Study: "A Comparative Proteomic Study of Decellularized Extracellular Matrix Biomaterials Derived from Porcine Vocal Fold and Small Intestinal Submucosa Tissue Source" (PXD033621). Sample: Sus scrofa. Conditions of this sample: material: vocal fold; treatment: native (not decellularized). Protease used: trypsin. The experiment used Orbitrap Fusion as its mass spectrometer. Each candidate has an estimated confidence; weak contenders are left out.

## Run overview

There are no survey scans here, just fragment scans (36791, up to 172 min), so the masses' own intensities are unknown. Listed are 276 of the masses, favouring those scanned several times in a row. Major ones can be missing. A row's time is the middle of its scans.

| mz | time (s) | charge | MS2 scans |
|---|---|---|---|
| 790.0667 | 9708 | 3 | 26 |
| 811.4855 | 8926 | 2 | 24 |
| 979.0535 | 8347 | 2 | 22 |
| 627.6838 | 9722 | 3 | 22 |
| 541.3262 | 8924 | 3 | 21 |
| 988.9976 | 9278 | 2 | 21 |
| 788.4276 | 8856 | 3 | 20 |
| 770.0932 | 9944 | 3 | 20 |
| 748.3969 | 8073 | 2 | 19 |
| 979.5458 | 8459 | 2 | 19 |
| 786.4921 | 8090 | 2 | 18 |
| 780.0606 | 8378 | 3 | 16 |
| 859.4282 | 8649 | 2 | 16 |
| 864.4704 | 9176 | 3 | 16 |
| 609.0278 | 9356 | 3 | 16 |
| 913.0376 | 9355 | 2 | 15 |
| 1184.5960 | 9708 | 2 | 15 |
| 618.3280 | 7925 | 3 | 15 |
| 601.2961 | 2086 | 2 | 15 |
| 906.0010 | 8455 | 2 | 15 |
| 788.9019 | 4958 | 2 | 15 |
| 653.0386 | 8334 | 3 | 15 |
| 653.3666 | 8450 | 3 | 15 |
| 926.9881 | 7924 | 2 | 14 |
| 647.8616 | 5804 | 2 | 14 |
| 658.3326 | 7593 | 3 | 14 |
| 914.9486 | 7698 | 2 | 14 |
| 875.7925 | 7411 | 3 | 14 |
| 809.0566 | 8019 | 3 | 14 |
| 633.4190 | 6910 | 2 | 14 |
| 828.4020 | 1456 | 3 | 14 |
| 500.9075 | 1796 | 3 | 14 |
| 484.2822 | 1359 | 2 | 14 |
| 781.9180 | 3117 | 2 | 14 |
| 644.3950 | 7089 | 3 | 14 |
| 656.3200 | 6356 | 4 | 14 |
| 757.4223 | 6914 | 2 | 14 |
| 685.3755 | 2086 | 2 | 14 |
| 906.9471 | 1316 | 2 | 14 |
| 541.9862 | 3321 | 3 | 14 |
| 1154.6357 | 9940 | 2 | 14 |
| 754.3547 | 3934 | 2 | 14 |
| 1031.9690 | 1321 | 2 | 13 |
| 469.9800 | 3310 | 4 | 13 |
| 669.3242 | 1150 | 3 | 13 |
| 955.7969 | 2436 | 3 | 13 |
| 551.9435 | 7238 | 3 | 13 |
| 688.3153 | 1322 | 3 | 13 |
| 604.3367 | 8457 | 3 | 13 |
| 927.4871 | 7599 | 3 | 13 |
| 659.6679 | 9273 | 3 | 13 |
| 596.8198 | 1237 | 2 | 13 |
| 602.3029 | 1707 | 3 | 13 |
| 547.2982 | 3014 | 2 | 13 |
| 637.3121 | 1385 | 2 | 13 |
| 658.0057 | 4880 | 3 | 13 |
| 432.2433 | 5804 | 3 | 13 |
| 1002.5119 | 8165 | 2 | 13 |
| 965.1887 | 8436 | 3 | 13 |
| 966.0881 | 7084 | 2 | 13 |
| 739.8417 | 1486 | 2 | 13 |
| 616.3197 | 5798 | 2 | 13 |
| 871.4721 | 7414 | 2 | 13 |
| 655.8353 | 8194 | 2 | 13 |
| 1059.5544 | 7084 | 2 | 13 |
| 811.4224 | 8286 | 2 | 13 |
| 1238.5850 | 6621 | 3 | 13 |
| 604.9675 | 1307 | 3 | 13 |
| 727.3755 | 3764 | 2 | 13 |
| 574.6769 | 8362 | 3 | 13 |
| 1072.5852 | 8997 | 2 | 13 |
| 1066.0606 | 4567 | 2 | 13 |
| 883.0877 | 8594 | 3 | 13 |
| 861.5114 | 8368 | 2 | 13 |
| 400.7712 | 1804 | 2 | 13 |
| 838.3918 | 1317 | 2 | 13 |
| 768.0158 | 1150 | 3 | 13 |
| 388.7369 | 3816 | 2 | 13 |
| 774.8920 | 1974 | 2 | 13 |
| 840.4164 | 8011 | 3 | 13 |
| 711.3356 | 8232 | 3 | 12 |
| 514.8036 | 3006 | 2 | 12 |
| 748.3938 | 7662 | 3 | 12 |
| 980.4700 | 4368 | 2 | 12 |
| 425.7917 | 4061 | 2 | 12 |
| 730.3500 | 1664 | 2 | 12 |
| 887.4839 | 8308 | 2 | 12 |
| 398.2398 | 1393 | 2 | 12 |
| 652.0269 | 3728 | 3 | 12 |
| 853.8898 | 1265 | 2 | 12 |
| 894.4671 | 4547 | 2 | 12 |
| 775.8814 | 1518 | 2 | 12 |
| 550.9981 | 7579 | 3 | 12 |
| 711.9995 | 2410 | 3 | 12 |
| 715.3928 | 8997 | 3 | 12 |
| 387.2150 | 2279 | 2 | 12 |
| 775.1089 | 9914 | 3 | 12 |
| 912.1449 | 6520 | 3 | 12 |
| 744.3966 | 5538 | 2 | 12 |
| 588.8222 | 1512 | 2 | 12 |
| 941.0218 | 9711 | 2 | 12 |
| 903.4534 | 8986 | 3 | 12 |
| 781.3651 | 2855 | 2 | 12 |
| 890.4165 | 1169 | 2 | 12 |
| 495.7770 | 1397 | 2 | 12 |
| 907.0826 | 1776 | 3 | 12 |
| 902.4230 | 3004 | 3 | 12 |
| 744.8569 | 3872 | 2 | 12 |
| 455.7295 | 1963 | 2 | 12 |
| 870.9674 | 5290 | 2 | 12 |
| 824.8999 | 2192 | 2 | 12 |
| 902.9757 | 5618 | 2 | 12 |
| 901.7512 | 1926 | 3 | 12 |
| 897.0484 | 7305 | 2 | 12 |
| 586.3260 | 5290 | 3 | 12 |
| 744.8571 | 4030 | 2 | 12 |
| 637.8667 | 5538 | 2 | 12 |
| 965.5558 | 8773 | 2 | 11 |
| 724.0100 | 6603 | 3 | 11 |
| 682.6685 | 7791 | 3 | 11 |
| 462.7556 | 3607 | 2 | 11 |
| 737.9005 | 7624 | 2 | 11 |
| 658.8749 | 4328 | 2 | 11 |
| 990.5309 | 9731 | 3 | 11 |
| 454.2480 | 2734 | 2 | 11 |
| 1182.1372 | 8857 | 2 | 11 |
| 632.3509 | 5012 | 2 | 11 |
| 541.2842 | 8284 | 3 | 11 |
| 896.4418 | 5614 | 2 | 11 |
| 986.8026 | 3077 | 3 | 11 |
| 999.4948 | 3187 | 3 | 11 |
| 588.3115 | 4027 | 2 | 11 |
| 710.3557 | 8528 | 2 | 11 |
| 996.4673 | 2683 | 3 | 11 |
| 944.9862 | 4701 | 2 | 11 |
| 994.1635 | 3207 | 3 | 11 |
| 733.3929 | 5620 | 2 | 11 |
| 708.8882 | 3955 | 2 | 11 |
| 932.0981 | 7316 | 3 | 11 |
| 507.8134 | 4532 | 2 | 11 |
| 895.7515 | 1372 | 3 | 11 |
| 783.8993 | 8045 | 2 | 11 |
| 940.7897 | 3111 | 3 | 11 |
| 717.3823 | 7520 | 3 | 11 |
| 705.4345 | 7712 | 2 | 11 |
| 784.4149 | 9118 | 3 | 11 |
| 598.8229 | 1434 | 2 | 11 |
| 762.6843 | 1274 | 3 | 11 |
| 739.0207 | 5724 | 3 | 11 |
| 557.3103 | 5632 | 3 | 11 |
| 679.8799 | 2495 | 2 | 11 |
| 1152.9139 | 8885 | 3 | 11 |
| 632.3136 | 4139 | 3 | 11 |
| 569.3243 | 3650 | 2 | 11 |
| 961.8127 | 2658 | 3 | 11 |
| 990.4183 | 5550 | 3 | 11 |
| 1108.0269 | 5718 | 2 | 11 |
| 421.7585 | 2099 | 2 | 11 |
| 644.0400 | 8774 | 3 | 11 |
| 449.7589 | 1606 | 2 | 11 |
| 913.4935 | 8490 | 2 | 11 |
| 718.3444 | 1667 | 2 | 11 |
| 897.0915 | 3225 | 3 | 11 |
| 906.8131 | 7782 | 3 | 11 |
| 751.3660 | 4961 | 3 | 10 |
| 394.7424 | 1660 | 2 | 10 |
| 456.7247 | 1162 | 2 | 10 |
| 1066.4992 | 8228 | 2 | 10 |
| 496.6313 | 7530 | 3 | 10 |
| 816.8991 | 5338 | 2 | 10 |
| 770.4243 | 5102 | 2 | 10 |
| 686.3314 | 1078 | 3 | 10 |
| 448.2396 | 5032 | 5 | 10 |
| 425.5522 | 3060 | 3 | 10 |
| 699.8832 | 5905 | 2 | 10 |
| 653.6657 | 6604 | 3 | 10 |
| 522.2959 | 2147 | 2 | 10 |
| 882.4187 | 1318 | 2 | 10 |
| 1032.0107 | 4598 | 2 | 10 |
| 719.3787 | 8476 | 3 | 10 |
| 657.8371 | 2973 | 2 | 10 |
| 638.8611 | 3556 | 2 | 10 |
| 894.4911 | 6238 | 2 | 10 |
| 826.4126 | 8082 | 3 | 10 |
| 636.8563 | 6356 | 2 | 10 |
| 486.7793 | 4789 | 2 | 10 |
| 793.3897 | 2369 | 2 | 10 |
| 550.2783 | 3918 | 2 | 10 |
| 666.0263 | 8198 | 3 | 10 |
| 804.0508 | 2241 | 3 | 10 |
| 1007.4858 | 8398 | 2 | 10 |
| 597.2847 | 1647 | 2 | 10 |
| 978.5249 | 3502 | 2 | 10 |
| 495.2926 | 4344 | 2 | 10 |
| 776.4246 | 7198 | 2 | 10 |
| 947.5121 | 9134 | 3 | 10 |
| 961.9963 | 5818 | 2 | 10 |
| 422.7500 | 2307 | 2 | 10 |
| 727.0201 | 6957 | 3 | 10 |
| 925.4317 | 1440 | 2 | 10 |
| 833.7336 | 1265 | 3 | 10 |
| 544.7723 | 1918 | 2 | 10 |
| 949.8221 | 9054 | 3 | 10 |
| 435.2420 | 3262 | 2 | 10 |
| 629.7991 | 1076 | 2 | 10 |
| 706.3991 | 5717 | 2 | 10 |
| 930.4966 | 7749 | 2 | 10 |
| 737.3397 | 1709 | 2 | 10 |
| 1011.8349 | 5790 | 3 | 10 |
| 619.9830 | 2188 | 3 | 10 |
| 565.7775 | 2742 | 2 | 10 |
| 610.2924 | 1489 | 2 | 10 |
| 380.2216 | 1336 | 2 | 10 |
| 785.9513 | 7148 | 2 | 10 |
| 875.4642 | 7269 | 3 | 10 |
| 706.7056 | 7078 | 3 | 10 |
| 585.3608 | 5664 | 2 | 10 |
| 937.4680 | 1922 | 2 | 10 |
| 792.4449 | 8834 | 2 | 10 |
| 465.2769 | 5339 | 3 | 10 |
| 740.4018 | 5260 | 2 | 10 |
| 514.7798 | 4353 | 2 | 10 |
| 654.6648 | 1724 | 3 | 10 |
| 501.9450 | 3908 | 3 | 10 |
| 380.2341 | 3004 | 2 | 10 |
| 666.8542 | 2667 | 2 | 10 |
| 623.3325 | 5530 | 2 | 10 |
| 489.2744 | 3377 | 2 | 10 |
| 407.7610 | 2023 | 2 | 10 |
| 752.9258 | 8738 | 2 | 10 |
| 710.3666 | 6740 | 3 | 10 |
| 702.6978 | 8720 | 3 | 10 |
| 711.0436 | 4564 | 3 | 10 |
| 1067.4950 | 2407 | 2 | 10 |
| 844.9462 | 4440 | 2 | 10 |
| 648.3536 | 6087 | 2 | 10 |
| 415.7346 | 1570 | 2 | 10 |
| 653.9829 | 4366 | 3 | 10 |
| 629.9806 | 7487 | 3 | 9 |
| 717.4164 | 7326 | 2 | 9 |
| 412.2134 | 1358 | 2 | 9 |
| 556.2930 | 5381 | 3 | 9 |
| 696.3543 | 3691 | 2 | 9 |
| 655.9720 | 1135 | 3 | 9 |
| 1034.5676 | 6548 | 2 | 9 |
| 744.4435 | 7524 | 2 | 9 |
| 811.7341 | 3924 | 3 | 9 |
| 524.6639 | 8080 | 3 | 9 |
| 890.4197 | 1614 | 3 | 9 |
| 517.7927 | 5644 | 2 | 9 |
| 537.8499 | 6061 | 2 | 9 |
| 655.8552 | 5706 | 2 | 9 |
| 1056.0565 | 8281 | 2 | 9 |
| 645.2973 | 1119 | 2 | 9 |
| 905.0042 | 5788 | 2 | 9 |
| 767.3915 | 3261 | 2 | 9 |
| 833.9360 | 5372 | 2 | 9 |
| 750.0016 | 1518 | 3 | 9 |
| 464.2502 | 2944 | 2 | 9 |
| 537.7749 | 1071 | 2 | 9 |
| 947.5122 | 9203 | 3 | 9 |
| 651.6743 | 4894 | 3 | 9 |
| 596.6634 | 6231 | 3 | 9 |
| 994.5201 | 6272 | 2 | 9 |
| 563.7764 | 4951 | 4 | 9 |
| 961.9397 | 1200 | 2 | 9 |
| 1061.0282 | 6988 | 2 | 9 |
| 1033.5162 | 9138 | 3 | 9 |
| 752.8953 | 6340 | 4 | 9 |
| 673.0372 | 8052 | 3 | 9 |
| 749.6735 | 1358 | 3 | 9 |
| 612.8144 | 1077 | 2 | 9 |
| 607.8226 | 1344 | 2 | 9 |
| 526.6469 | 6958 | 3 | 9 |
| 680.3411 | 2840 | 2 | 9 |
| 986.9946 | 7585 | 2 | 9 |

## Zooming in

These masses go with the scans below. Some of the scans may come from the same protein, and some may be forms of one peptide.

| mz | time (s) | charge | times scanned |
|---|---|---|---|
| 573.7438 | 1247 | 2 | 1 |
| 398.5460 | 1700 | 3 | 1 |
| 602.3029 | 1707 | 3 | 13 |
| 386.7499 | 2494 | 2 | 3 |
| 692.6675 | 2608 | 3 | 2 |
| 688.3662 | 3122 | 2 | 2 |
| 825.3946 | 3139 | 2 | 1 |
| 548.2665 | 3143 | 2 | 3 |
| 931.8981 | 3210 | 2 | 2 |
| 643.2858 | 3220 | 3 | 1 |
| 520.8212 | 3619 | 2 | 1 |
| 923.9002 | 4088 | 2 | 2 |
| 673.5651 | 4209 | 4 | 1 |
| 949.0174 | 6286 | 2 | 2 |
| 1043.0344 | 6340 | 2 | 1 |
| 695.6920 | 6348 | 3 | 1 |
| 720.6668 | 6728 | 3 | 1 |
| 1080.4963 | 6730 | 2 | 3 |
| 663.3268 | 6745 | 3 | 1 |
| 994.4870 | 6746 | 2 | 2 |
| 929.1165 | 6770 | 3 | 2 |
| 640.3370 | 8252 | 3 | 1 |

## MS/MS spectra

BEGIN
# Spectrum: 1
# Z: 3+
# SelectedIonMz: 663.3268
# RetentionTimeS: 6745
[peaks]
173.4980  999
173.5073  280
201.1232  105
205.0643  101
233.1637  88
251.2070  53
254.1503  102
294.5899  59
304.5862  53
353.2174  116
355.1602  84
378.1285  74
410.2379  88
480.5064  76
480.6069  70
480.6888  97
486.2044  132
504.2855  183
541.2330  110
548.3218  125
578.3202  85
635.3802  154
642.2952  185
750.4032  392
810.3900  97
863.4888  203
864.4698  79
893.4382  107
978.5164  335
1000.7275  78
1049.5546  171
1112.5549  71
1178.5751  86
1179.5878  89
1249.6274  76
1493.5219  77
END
Peak assignments: y5 at 635.3802 | y6 at 750.4032 | y7 at 863.4888 | y8 at 978.5164 | y9 at 1049.5546 | y10 at 1178.5751 | y11 at 1249.6274 | b5 at 486.2044 | b7 at 642.2952 | b9 at 810.3900 | a2 at 205.0643 | internal PGV at 254.1503 | internal PGVV at 353.2174 | internal GPAE at 355.1602 | internal DFD at 378.1285 | internal PGVVG at 410.2379 | y10 isotope at 1179.5878
Best candidate: C[+58.0055]APGVVGPAEADIDFDIIK (high, 99%)
From: Filamin-C isoform b (A0A480U5F8)

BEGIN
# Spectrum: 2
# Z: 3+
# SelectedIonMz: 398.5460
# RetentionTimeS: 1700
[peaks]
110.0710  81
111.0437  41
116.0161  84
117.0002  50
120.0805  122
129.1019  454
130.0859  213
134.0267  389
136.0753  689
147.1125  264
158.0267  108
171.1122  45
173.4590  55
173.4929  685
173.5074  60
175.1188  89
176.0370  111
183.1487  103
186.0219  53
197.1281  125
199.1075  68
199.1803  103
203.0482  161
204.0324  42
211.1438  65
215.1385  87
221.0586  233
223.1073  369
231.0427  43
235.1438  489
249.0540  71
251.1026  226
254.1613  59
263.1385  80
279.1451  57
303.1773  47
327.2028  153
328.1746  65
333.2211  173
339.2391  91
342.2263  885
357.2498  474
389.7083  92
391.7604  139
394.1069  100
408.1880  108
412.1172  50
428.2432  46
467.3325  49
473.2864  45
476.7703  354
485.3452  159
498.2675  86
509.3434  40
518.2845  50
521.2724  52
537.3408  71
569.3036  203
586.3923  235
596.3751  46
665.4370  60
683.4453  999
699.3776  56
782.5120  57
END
Peak assignments: y1 at 147.1125 | y3 at 357.2498 | y4 at 485.3452 | y5 at 586.3923 | y6 at 683.4453 | y6++ at 342.2263 | y7 at 782.5120 | y7++ at 391.7604 | b2 at 249.0540 | b3 at 412.1172 | y1-H2O at 129.1019 | y1-NH3 at 130.0859 | y3-H2O at 339.2391 | y4-H2O at 467.3325 | y6-H2O at 665.4370 | y6-H2O++ at 333.2211 | b2-H2O at 231.0427 | b3-H2O at 394.1069 | a1 at 134.0267 | a2 at 221.0586 | internal PT-CO at 171.1122 | internal PI-CO at 183.1487 | internal VP at 197.1281 | internal PT at 199.1075 | internal PI at 211.1438 | internal SY-CO at 223.1073 | internal YV-CO at 235.1438 | internal SY at 251.1026 | internal YV at 263.1385 | internal PTK at 327.2028 | internal PTKPI at 537.3408 | imm Y at 136.0753
Best candidate: C[+58.0055]SYVPTKPIK (high, 99%)
From: Filamin-C isoform b (A0A480U5F8)

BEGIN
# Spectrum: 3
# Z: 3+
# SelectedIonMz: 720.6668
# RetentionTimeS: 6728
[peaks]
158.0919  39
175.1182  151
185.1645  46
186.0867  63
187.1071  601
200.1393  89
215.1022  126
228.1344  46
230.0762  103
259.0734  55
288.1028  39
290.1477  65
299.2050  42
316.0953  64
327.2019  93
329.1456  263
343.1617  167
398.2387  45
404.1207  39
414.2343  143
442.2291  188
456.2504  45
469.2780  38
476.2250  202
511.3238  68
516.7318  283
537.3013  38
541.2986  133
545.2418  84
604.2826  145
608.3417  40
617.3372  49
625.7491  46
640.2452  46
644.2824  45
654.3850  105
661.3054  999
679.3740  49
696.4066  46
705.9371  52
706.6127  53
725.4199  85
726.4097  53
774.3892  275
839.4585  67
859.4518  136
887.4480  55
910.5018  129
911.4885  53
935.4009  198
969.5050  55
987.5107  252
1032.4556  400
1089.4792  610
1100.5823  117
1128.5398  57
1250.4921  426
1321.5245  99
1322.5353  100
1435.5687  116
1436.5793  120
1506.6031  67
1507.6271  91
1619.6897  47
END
Peak assignments: y1 at 175.1182 | y2 at 290.1477 | y3 at 476.2250 | y4 at 604.2826 | y5 at 661.3054 | y6 at 774.3892 | y7 at 935.4009 | y8 at 1032.4556 | y8++ at 516.7318 | y9 at 1089.4792 | y9++ at 545.2418 | y10 at 1250.4921 | y10++ at 625.7491 | y11 at 1321.5245 | y12 at 1435.5687 | y13 at 1506.6031 | y14 at 1619.6897 | b2 at 215.1022 | b4 at 329.1456 | b5 at 442.2291 | b6 at 541.2986 | b7 at 654.3850 | b8 at 725.4199 | b9 at 839.4585 | b10 at 910.5018 | b12 at 1128.5398 | y1-NH3 at 158.0919 | y5-NH3 at 644.2824 | a2 at 187.1071 | a5 at 414.2343 | internal AN at 186.0867 | internal GGI at 228.1344 | internal PC[+58.0055] at 259.0734 | internal C[+58.0055]GP at 316.0953 | internal VGGI at 327.2019 | internal VLAN at 398.2387 | internal NAC[+58.0055]G at 404.1207 | y11 isotope at 1322.5353 | y12 isotope at 1436.5793
Best candidate: DVGGIVLANAC[+58.0055]GPC[+58.0055]IGQWDR (high, 99%)
From: Aconitate hydratase, mitochondrial (ACO2, P16276)

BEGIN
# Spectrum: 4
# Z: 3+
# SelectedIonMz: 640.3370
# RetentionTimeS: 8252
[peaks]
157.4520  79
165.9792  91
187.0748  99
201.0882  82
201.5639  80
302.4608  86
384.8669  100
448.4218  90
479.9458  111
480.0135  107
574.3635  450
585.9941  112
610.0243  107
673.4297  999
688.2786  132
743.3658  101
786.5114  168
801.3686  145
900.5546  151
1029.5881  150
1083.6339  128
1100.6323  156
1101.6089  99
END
Peak assignments: y5 at 574.3635 | y6 at 673.4297 | y7 at 786.5114 | y8 at 900.5546 | y9 at 1029.5881 | y10 at 1100.6323 | b2 at 187.0748 | b7-H2O at 688.2786 | b8-H2O at 801.3686 | internal AE at 201.0882
Best candidate: ADSTTETIAENIVSNILK (fairly high, 90%)
From: IF rod domain-containing protein (A0A8D1IC22)

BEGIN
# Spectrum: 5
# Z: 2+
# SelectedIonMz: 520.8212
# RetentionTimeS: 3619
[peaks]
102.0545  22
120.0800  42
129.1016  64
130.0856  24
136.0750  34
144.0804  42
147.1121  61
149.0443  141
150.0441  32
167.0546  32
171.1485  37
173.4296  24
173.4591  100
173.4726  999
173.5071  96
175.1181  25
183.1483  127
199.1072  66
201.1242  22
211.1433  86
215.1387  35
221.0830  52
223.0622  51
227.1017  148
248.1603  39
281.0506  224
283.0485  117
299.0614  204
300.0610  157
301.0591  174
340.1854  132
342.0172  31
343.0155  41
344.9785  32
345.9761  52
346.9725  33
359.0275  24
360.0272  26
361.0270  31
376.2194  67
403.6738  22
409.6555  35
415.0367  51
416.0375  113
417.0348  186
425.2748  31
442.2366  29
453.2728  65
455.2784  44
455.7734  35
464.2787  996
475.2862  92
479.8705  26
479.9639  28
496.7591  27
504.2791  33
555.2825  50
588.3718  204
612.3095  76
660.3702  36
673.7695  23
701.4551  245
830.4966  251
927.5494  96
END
Peak assignments: y1 at 147.1121 | y2 at 248.1603 | y3 at 376.2194 | y4 at 475.2862 | y5 at 588.3718 | y6 at 701.4551 | y7 at 830.4966 | y8 at 927.5494 | y8++ at 464.2787 | b2 at 211.1433 | b3 at 340.1854 | b4 at 453.2728 | y1-H2O at 129.1016 | y1-NH3 at 130.0856 | y8-H2O++ at 455.2784 | a2 at 183.1483 | a4 at 425.2748 | imm E at 102.0545
Best candidate: LPEILVQTK (high, 99%)
From: Probable D-lactate dehydrogenase, mitochondrial (A0A481CI88)

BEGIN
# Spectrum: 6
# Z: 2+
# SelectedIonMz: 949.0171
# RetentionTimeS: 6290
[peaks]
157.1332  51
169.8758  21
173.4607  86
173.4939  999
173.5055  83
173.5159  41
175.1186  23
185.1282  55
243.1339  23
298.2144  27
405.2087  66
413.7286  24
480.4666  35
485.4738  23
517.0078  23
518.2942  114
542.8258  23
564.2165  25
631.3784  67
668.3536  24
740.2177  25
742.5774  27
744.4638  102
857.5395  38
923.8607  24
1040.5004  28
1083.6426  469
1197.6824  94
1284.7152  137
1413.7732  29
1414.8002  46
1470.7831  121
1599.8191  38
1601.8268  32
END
Peak assignments: y1 at 175.1186 | y3 at 405.2087 | y4 at 518.2942 | y5 at 631.3784 | y6 at 744.4638 | y7 at 857.5395 | y9 at 1083.6426 | y10 at 1197.6824 | y11 at 1284.7152 | y12 at 1413.7732 | y13 at 1470.7831 | y14 at 1599.8191 | b2 at 185.1282 | b3 at 298.2144 | b10 at 1040.5004 | a2 at 157.1332 | internal LE at 243.1339
Best candidate: ALLEGESNPEILILTER (high, 99%)
From: IF rod domain-containing protein (A0A8D1IC22)

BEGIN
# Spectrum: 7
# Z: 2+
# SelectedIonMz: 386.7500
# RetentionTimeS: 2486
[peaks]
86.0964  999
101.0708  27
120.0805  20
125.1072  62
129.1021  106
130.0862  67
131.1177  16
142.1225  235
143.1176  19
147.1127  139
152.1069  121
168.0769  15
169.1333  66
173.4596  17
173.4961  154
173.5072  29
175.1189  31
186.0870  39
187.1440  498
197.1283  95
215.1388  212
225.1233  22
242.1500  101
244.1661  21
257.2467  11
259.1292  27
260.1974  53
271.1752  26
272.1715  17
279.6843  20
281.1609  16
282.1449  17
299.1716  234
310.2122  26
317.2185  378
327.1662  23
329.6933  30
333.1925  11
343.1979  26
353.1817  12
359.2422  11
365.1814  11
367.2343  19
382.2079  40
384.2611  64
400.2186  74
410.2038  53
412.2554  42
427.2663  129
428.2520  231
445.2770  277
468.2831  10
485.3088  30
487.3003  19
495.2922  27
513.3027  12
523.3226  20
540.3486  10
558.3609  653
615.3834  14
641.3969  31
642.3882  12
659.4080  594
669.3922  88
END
Peak assignments: y1 at 147.1127 | y2 at 260.1974 | y3 at 317.2185 | y4 at 445.2770 | y5 at 558.3609 | y5++ at 279.6843 | y6 at 659.4080 | b2 at 215.1388 | b5 at 513.3027 | y1-H2O at 129.1021 | y1-NH3 at 130.0862 | y4-H2O at 427.2663 | y4-NH3 at 428.2520 | y6-H2O at 641.3969 | y6-NH3 at 642.3882 | b2-H2O at 197.1283 | b3-H2O at 310.2122 | b5-H2O at 495.2922 | a2 at 187.1440 | a5 at 485.3088 | internal QG at 186.0870 | internal IQ at 242.1500 | internal IQG at 299.1716 | internal TIQ at 343.1979 | internal TIQG at 400.2186 | internal IQGL at 412.2554 | imm L/I at 86.0964 | imm Q at 101.0708
Best candidate: LTIQGLK (fairly high, 95%)
From: Aconitate hydratase, mitochondrial (ACO2, P16276)

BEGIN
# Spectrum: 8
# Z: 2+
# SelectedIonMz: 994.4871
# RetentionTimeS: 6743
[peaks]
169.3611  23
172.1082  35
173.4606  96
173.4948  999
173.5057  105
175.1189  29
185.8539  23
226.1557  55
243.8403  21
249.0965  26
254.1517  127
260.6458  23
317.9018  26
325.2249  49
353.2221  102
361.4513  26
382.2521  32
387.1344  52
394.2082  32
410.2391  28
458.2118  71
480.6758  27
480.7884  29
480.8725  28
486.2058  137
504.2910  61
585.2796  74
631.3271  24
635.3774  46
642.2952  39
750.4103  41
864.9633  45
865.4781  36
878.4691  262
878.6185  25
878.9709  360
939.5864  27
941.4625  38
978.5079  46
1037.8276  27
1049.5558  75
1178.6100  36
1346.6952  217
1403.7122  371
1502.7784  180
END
The same neutral mass as scan 1, at another charge and at about the same time. The peaks in common include scan 1's b5, b7, y5, y6, y8 and y9.
Peak assignments: y5 at 635.3774 | y6 at 750.4103 | y8 at 978.5079 | y9 at 1049.5558 | y10 at 1178.6100 | y12 at 1346.6952 | y13 at 1403.7122 | y14 at 1502.7784 | y17++ at 878.4691 | b4 at 387.1344 | b5 at 486.2058 | b6 at 585.2796 | b7 at 642.2952 | a5 at 458.2118 | internal PGV at 254.1517 | internal PGVV at 353.2221 | internal PGVVG at 410.2391 | y17++ isotope at 878.9709
Best candidate: C[+58.0055]APGVVGPAEADIDFDIIK (high, 99%)
From: Filamin-C isoform b (A0A480U5F8)

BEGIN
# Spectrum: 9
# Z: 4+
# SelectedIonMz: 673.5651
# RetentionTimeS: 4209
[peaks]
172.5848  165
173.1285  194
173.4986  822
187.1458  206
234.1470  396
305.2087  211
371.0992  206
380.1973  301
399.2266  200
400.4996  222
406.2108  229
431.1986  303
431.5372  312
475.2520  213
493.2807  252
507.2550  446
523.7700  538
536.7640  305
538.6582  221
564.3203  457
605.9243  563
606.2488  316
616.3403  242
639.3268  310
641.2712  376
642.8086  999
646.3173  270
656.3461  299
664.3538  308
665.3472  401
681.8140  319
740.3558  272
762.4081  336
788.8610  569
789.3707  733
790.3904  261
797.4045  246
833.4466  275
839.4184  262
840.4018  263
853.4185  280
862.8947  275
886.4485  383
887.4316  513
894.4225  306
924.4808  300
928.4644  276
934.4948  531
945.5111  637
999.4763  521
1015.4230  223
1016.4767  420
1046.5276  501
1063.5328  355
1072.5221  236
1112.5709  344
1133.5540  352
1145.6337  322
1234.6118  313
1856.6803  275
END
Peak assignments: y8 at 886.4485 | y9 at 1072.5221 | y9++ at 536.7640 | y11++ at 642.8086 | y13++ at 788.8610 | b7 at 887.4316 | b8 at 1016.4767
Best candidate: KLNEC[+58.0055]LQEVYEPDWPGRDEANK (fairly high, 90%)
From: Myc box-dependent-interacting protein 1 isoform X10 (A0A480SLK3)

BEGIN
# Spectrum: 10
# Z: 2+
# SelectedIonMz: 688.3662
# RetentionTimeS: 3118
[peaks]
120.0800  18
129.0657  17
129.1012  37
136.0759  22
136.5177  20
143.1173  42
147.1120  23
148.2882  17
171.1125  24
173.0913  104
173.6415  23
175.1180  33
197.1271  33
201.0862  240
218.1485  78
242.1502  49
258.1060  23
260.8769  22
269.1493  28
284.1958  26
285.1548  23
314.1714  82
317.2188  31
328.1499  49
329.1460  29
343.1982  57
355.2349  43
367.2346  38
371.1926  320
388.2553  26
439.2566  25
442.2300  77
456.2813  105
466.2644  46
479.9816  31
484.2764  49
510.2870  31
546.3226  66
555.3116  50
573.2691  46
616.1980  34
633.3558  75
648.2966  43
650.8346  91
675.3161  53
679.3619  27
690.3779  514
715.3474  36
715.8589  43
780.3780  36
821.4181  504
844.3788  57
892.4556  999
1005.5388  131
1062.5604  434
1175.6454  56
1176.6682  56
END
Peak assignments: y1 at 147.1120 | y2 at 218.1485 | y3 at 317.2188 | y4 at 388.2553 | y6 at 546.3226 | y7 at 633.3558 | y8 at 690.3779 | y9 at 821.4181 | y10 at 892.4556 | y11 at 1005.5388 | y12 at 1062.5604 | y13 at 1175.6454 | b2 at 201.0862 | b3 at 314.1714 | b4 at 371.1926 | b5 at 484.2764 | b6 at 555.3116 | y1-H2O at 129.1012 | b5-H2O at 466.2644 | a2 at 173.0913 | a4 at 343.1982 | a5 at 456.2813 | parent-H2O++ at 679.3619 | internal IG-CO at 143.1173 | internal IG at 171.1125 | internal GIA at 242.1502 | internal IGI at 284.1958 | internal IGIA at 355.2349
Best candidate: AEIGIAMGSGTAVAK (high, 99%)
From: Calcium-transporting ATPase (ATP2A1, A0A8D1AY45)

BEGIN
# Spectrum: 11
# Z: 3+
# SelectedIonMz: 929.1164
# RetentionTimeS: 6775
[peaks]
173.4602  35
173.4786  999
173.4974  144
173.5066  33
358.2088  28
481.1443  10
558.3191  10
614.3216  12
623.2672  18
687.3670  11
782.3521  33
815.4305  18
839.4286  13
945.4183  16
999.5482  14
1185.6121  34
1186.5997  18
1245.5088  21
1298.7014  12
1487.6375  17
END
Peak assignments: y4 at 358.2088 | y6 at 558.3191 | y7 at 687.3670 | y8 at 815.4305 | y10 at 999.5482 | y12 at 1185.6121 | y13 at 1298.7014 | b7 at 782.3521 | b8 at 945.4183 | b11 at 1245.5088 | b11++ at 623.2672 | b13 at 1487.6375
Best candidate: HIDC[+58.0055]AAIYGNELEIGEALQETVGPGK (fairly high, 90%)
From: Aldo-keto reductase family 1 member A1 (AKR1A1, P50578)

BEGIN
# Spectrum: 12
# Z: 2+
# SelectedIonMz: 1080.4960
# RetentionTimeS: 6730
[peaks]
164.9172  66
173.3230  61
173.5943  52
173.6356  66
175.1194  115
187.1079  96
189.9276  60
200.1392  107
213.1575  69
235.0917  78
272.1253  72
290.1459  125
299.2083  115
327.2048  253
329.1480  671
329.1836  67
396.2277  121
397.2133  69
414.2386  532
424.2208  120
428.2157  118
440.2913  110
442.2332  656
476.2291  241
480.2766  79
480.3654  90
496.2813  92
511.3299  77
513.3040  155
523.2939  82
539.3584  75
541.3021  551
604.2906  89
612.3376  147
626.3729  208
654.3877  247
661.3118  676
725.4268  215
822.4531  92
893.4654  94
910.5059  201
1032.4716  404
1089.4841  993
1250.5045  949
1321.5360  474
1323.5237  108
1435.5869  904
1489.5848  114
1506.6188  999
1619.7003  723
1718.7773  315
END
Same neutral mass as scan 3, in a different charge state and at about the same time. Shared peaks include scan 3's y5, y8, y9, y10, y11, y12, y13 and y14.
Peak assignments: y1 at 175.1194 | y2 at 290.1459 | y3 at 476.2291 | y4 at 604.2906 | y5 at 661.3118 | y8 at 1032.4716 | y9 at 1089.4841 | y10 at 1250.5045 | y11 at 1321.5360 | y12 at 1435.5869 | y13 at 1506.6188 | y14 at 1619.7003 | y15 at 1718.7773 | b3 at 272.1253 | b4 at 329.1480 | b5 at 442.2332 | b6 at 541.3021 | b7 at 654.3877 | b8 at 725.4268 | b10 at 910.5059 | y13-NH3 at 1489.5848 | b5-H2O at 424.2208 | b6-H2O at 523.2939 | b9-NH3 at 822.4531 | a2 at 187.1079 | a5 at 414.2386 | a6 at 513.3040 | internal VGGI at 327.2048
Best candidate: DVGGIVLANAC[+58.0055]GPC[+58.0055]IGQWDR (high, 99%)
From: Aconitate hydratase, mitochondrial (ACO2, P16276)

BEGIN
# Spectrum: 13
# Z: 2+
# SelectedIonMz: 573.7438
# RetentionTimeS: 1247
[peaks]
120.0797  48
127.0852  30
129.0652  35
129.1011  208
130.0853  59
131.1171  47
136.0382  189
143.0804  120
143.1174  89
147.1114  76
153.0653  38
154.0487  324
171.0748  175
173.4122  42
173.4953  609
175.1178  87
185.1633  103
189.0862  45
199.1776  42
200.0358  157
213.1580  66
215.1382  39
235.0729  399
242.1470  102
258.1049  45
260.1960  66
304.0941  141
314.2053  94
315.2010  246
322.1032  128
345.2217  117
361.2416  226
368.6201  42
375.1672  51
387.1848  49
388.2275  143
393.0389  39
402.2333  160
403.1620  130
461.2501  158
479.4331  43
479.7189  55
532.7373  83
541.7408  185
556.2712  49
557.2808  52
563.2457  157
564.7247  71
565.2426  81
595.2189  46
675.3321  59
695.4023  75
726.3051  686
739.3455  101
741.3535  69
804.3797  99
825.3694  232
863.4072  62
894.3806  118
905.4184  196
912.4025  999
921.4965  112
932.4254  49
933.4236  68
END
Peak assignments: y1 at 147.1114 | y3 at 315.2010 | y4 at 402.2333 | y5 at 563.2457 | y6 at 726.3051 | y7 at 825.3694 | y8 at 912.4025 | b2 at 235.0729 | b3 at 322.1032 | y1-H2O at 129.1011 | y1-NH3 at 130.0853 | b2-CH4SO at 171.0748 | b3-CH4SO at 258.1049 | b3-H2O at 304.0941 | b4-H2O at 403.1620 | parent-CH4SO++ at 541.7408
Best candidate: SM[+15.9949]SVYC[+58.0055]SPAK (high, 99%)
From: Calcium-transporting ATPase (ATP2A1, A0A8D1AY45)

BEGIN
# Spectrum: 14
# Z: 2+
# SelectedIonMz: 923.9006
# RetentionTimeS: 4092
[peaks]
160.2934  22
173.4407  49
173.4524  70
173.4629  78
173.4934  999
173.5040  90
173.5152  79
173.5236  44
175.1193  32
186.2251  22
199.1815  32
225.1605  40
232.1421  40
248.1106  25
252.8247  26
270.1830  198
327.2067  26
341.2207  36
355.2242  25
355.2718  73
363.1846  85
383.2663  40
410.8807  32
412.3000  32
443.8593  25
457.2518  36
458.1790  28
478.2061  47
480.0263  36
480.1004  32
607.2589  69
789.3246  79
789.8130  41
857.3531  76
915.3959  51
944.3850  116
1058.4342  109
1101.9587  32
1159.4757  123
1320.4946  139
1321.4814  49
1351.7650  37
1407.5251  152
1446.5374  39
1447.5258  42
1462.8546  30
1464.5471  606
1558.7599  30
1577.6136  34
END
Peak assignments: y1 at 175.1193 | y2 at 232.1421 | y3 at 363.1846 | y4 at 478.2061 | y5 at 607.2589 | y7 at 857.3531 | y8 at 944.3850 | y9 at 1058.4342 | y10 at 1159.4757 | y11 at 1320.4946 | y12 at 1407.5251 | y13 at 1464.5471 | y14 at 1577.6136 | y14++ at 789.3246 | b3 at 270.1830 | b4 at 383.2663 | y13-H2O at 1446.5374 | y13-NH3 at 1447.5258 | a4 at 355.2718 | parent-NH3++ at 915.3959 | internal GLIG at 341.2207
Best candidate: VGLIGSC[+58.0055]TNSSYEDMGR (high, 99%)
From: Aconitate hydratase, mitochondrial (ACO2, P16276)

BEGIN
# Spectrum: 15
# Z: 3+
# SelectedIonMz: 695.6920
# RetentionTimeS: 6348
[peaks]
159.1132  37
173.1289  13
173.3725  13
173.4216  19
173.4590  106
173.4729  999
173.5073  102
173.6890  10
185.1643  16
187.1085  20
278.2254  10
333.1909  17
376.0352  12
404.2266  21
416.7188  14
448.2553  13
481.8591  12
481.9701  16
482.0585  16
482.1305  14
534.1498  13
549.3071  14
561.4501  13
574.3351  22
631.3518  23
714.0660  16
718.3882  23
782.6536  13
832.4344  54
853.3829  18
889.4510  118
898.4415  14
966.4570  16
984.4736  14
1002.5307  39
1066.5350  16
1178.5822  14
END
Peak assignments: y3 at 333.1909 | y4 at 404.2266 | y6 at 574.3351 | y7 at 631.3518 | y8 at 718.3882 | y10 at 832.4344 | y10++ at 416.7188 | y11 at 889.4510 | y12 at 1002.5307 | b2 at 187.1085 | b9 at 984.4736 | b8-H2O at 853.3829 | b9-H2O at 966.4570 | a2 at 159.1132
Best candidate: SVATSFDYLVIGGGSGGLASAR (fairly high, 90%)
From: Glutathione reductase (GSR, A0A8D1Q9F8)

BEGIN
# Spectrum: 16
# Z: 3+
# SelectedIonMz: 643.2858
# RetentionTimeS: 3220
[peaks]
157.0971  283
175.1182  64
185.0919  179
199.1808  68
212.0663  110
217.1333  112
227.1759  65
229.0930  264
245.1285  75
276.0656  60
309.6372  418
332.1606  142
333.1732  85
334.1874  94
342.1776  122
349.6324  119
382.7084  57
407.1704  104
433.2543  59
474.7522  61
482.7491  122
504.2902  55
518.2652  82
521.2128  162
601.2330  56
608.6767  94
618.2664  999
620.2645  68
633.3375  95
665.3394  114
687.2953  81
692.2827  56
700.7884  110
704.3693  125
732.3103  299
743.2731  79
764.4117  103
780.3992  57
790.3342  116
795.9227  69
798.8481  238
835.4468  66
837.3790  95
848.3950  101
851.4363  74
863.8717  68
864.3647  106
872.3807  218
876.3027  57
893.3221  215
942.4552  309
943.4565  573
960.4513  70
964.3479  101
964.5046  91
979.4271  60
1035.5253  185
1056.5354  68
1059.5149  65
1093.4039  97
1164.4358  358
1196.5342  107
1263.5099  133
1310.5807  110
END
Peak assignments: y1 at 175.1182 | y3 at 407.1704 | y4 at 521.2128 | y5 at 618.2664 | y5++ at 309.6372 | y6 at 732.3103 | y7 at 893.3221 | y9 at 1093.4039 | y10 at 1164.4358 | y11 at 1263.5099 | y12++ at 700.7884 | y14++ at 798.8481 | y15++ at 872.3807 | b2 at 185.0919 | b3 at 332.1606 | b6 at 665.3394 | b6++ at 333.1732 | b7 at 764.4117 | b7++ at 382.7084 | b8 at 835.4468 | b9++ at 482.7491 | b10 at 1035.5253 | b10++ at 518.2652 | b11 at 1196.5342 | b12 at 1310.5807 | y5-NH3 at 601.2330 | y7-NH3 at 876.3027 | y14-NH3++ at 790.3342 | y15-NH3++ at 863.8717 | a2 at 157.0971 | internal PF-CO at 217.1333 | internal PF at 245.1285 | internal C[+58.0055]N at 276.0656 | internal PVH at 334.1874 | internal PVHV at 433.2543 | internal PVHVA at 504.2902 | internal PVHVAE at 633.3375
Best candidate: SPFPVHVAEAC[+58.0055]NPNAC[+58.0055]R (high, 99%)
From: Filamin-C isoform b (A0A480U5F8)

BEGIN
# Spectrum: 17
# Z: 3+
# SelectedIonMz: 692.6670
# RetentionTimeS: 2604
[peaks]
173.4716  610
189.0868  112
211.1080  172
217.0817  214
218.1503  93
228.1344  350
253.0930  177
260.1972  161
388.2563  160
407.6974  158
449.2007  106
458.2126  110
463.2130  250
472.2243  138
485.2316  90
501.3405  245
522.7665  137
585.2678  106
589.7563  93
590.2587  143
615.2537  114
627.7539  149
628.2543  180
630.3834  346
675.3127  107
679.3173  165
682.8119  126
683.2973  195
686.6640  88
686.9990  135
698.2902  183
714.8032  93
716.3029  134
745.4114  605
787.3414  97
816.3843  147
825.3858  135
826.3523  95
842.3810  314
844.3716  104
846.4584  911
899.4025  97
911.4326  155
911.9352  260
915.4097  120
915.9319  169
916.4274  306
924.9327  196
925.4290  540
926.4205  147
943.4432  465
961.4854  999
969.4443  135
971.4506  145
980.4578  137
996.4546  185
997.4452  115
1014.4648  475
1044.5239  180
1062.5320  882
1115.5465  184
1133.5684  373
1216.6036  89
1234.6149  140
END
Peak assignments: y2 at 260.1972 | y3 at 388.2563 | y4 at 501.3405 | y5 at 630.3834 | y6 at 745.4114 | y7 at 846.4584 | y8 at 961.4854 | y9 at 1062.5320 | y10 at 1133.5684 | y11 at 1234.6149 | y14++ at 825.3858 | y16++ at 924.9327 | b2 at 228.1344 | b6 at 679.3173 | b7 at 842.3810 | b9 at 1014.4648 | y9-H2O at 1044.5239 | y9-H2O++ at 522.7665 | y11-H2O at 1216.6036 | y14-H2O++ at 816.3843 | y16-H2O++ at 915.9319 | y16-NH3++ at 916.4274 | y17-NH3++ at 980.4578 | b2-NH3 at 211.1080 | b8-H2O++ at 463.2130 | b9-H2O at 996.4546 | b9-NH3 at 997.4452 | b13-H2O++ at 714.8032 | parent-H2O+++ at 686.6640 | parent-NH3+++ at 686.9990 | internal TD-CO at 189.0868 | internal TD at 217.0817 | internal HD at 253.0930
Best candidate: VQAQHDYTATDTDELQLK (high, 99%)
From: Myc box-dependent-interacting protein 1 isoform X10 (A0A480SLK3)

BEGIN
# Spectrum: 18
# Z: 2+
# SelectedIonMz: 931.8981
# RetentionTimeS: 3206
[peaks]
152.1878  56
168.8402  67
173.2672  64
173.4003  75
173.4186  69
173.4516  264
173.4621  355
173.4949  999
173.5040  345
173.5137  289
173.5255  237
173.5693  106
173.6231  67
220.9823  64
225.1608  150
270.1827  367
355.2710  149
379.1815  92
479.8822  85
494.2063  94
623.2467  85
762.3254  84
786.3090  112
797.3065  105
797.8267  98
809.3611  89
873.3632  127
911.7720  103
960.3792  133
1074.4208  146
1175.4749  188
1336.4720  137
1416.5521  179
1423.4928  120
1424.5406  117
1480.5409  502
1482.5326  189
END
Compared with scan 14, this peptide measures about 15.99 Da heavier. Recurring here: that scan's b3. Shifted by that mass: scan 14's y3 to 379.1815, y4 to 494.2063, y5 to 623.2467, y8 to 960.3792, y9 to 1074.4208.
Peak assignments: y3 at 379.1815 | y4 at 494.2063 | y5 at 623.2467 | y6 at 786.3090 | y8 at 960.3792 | y9 at 1074.4208 | y10 at 1175.4749 | y11 at 1336.4720 | y12 at 1423.4928 | y13 at 1480.5409 | y14++ at 797.3065 | b3 at 270.1827 | y16-H2O++ at 873.3632
Best candidate: VGLIGSC[+58.0055]TNSSYEDM[+15.9949]GR (high, 99%)
From: Aconitate hydratase, mitochondrial (ACO2, P16276)

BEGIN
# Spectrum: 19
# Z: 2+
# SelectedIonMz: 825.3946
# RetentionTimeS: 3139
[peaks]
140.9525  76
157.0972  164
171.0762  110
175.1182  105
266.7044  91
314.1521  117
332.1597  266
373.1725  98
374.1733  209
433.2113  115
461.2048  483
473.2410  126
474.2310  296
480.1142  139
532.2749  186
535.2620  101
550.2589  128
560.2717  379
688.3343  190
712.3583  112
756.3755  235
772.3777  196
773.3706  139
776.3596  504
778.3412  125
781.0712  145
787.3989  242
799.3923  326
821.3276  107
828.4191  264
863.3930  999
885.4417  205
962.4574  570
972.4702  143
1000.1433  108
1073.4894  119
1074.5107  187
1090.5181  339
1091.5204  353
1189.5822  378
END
Peak assignments: y5 at 550.2589 | y7 at 776.3596 | y8 at 863.3930 | y9 at 962.4574 | y10 at 1090.5181 | y11 at 1189.5822 | b3 at 332.1597 | b4 at 461.2048 | b5 at 560.2717 | b6 at 688.3343 | b7 at 787.3989 | y7-CH4SO at 712.3583 | y8-CH4SO at 799.3923 | y10-NH3 at 1073.4894 | y14-NH3++ at 773.3706 | b3-H2O at 314.1521 | a2 at 157.0972 | a5 at 532.2749 | internal PFE at 374.1733 | internal PFEV at 473.2410 | y10 isotope at 1091.5204
Best candidate: SPFEVQVSPEAGM[+15.9949]QK (high, 99%)
From: Filamin-C isoform b (A0A480U5F8)

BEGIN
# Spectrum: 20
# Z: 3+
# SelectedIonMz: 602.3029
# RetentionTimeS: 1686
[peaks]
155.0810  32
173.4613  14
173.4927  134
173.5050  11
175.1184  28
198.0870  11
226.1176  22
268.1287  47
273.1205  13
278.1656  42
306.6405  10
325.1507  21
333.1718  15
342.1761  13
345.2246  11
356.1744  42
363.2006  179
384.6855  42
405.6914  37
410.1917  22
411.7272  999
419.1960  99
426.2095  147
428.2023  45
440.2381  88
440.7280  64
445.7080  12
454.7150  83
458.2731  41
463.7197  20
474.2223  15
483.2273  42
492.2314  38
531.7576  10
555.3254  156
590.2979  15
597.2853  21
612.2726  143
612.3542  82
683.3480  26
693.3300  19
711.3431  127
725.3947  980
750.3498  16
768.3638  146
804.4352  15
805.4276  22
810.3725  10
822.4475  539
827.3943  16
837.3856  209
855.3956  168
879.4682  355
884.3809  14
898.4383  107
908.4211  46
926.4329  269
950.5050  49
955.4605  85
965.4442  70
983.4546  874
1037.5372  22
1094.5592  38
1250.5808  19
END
Peak assignments: y1 at 175.1184 | y7 at 837.3856 | y7++ at 419.1960 | y8 at 908.4211 | y8++ at 454.7150 | y9 at 965.4442 | y9++ at 483.2273 | y11++ at 597.2853 | y7-H2O++ at 410.1917 | y8-H2O++ at 445.7080 | y9-H2O++ at 474.2223
Best candidate: QLLQEEVGAVGM[+15.9949]EVMR (low, 50%); else QLLQEEVGAVGMEVM[+15.9949]R (very low, 35%)
From: Probable D-lactate dehydrogenase, mitochondrial (A0A481CI88)

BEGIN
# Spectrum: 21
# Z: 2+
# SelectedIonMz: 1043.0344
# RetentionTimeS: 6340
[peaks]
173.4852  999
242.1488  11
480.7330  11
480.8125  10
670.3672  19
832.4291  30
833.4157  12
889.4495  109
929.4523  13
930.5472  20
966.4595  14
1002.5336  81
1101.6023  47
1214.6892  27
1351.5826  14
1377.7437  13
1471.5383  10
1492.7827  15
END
Same neutral mass as scan 15, at another charge and at about the same time. The peaks in common include scan 15's y10, y11 and y12.
Peak assignments: y10 at 832.4291 | y11 at 889.4495 | y12 at 1002.5336 | y13 at 1101.6023 | y14 at 1214.6892 | y15 at 1377.7437 | y16 at 1492.7827 | b9-H2O at 966.4595 | internal GLA at 242.1488
Best candidate: SVATSFDYLVIGGGSGGLASAR (fairly high, 90%)
From: Glutathione reductase (GSR, A0A8D1Q9F8)

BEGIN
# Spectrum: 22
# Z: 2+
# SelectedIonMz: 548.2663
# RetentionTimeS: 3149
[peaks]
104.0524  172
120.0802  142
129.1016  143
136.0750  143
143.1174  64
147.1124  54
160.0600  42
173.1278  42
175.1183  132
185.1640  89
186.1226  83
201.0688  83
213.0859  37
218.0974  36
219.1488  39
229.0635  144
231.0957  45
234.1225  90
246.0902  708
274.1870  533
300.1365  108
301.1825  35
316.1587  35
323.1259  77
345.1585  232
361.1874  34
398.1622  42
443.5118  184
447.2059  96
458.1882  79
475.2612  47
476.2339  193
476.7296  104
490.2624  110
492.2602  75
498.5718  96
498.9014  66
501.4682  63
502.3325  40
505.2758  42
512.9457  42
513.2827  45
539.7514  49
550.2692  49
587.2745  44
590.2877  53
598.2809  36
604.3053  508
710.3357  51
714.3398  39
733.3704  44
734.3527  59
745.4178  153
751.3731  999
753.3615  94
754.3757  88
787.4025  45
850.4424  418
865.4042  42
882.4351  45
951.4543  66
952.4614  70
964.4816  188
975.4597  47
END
Peak assignments: y1 at 175.1183 | y2 at 274.1870 | y4 at 490.2624 | y5 at 604.3053 | y6 at 751.3731 | y7 at 850.4424 | y8 at 964.4816 | b2 at 246.0902 | b3 at 345.1585 | y5-NH3 at 587.2745 | y6-H2O at 733.3704 | y6-NH3 at 734.3527 | b2-NH3 at 229.0635 | a2 at 218.0974 | parent-NH3++ at 539.7514 | internal NVF at 361.1874 | imm M at 104.0524 | imm F at 120.0802
Best candidate: MNVFNTDVR (high, 99%)
From: Calcium-transporting ATPase (ATP2A1, A0A8D1AY45)

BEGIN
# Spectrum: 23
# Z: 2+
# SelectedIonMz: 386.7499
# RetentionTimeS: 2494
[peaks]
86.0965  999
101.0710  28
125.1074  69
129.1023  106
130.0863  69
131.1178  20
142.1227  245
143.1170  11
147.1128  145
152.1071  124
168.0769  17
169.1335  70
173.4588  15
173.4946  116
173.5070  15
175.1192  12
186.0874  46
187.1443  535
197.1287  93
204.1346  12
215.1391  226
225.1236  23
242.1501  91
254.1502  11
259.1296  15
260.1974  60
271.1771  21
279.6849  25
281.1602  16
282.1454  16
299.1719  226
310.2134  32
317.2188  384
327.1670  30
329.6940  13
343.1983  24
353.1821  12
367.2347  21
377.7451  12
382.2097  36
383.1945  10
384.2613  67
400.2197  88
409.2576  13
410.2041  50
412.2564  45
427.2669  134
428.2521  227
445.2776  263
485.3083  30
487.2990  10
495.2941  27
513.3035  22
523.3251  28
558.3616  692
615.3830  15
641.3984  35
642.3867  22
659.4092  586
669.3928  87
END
The same precursor as scan 7 and at about the same time. The peaks in common include that scan's b5, y1, y2, y3, y4, y5, y5++ and y6.
Peak assignments: y1 at 147.1128 | y2 at 260.1974 | y3 at 317.2188 | y4 at 445.2776 | y5 at 558.3616 | y5++ at 279.6849 | y6 at 659.4092 | b2 at 215.1391 | b5 at 513.3035 | y1-H2O at 129.1023 | y1-NH3 at 130.0863 | y4-H2O at 427.2669 | y4-NH3 at 428.2521 | y6-H2O at 641.3984 | y6-NH3 at 642.3867 | b2-H2O at 197.1287 | b3-H2O at 310.2134 | b5-H2O at 495.2941 | a2 at 187.1443 | a5 at 485.3083 | parent-H2O++ at 377.7451 | internal QG at 186.0874 | internal IQ at 242.1501 | internal IQG at 299.1719 | internal TIQ at 343.1983 | internal TIQG at 400.2197 | internal IQGL at 412.2564 | imm L/I at 86.0965 | imm Q at 101.0710
Best candidate: LTIQGLK (fairly high, 95%)
From: Aconitate hydratase, mitochondrial (ACO2, P16276)

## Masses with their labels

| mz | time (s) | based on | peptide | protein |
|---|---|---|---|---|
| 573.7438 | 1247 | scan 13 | SM[+15.9949]SVYC[+58.0055]SPAK | ATP2A1 |
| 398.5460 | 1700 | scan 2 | C[+58.0055]SYVPTKPIK | Filamin-C isoform b (A0A480U5F8) |
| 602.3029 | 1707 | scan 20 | QLLQEEVGAVGM[+15.9949]EVMR (site uncertain) | Probable D-lactate dehydrogenase, mitochondrial (A0A481CI88) |
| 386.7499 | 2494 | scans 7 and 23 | LTIQGLK | ACO2 |
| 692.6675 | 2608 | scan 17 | VQAQHDYTATDTDELQLK | Myc box-dependent-interacting protein 1 isoform X10 (A0A480SLK3) |
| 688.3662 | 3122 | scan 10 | AEIGIAMGSGTAVAK | ATP2A1 |
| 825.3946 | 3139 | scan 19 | SPFEVQVSPEAGM[+15.9949]QK | Filamin-C isoform b (A0A480U5F8) |
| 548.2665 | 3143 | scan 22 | MNVFNTDVR | ATP2A1 |
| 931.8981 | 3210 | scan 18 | VGLIGSC[+58.0055]TNSSYEDM[+15.9949]GR | ACO2 |
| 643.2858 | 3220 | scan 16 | SPFPVHVAEAC[+58.0055]NPNAC[+58.0055]R | Filamin-C isoform b (A0A480U5F8) |
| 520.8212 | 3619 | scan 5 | LPEILVQTK | Probable D-lactate dehydrogenase, mitochondrial (A0A481CI88) |
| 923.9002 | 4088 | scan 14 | VGLIGSC[+58.0055]TNSSYEDMGR | ACO2 |
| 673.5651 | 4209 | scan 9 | KLNEC[+58.0055]LQEVYEPDWPGRDEANK | Myc box-dependent-interacting protein 1 isoform X10 (A0A480SLK3) |
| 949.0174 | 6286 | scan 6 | ALLEGESNPEILILTER | IF rod domain-containing protein (A0A8D1IC22) |
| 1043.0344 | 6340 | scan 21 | SVATSFDYLVIGGGSGGLASAR | GSR |
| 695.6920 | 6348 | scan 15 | SVATSFDYLVIGGGSGGLASAR | GSR |
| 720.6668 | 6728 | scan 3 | DVGGIVLANAC[+58.0055]GPC[+58.0055]IGQWDR | ACO2 |
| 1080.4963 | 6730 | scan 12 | DVGGIVLANAC[+58.0055]GPC[+58.0055]IGQWDR | ACO2 |
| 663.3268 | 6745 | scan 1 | C[+58.0055]APGVVGPAEADIDFDIIK | Filamin-C isoform b (A0A480U5F8) |
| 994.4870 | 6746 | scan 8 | C[+58.0055]APGVVGPAEADIDFDIIK | Filamin-C isoform b (A0A480U5F8) |
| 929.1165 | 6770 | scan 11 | HIDC[+58.0055]AAIYGNELEIGEALQETVGPGK | AKR1A1 |
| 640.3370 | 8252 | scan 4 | ADSTTETIAENIVSNILK | IF rod domain-containing protein (A0A8D1IC22) |

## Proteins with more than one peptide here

- Scans 1, 2, 8, 16 and 19: 4 peptides of Filamin-C isoform b (A0A480U5F8). These scans cover residues 463-479, 560-574, 729-738 and 806-824 of its 2693 residues.
- Scans 3, 7, 12, 14, 18 and 23: 3 peptides of Aconitate hydratase, mitochondrial (ACO2, P16276). These scans cover residues 379-395, 438-457 and 724-730 of its 781 residues.
- Scans 4 and 6: 2 peptides of IF rod domain-containing protein (A0A8D1IC22). These scans cover residues 313-329 and 621-638 of its 1561 residues.
- Scans 5 and 20: 2 peptides of Probable D-lactate dehydrogenase, mitochondrial (A0A481CI88). These scans cover residues 383-391 and 459-474 of its 492 residues.
- Scans 9 and 17: 2 peptides of Myc box-dependent-interacting protein 1 isoform X10 (A0A480SLK3). These scans cover residues 81-102 and 417-434 of its 485 residues.
- Scans 10, 13 and 22: 3 peptides of Calcium-transporting ATPase (ATP2A1, A0A8D1AY45). These scans cover residues 452-460, 493-502 and 713-727 of its 1078 residues.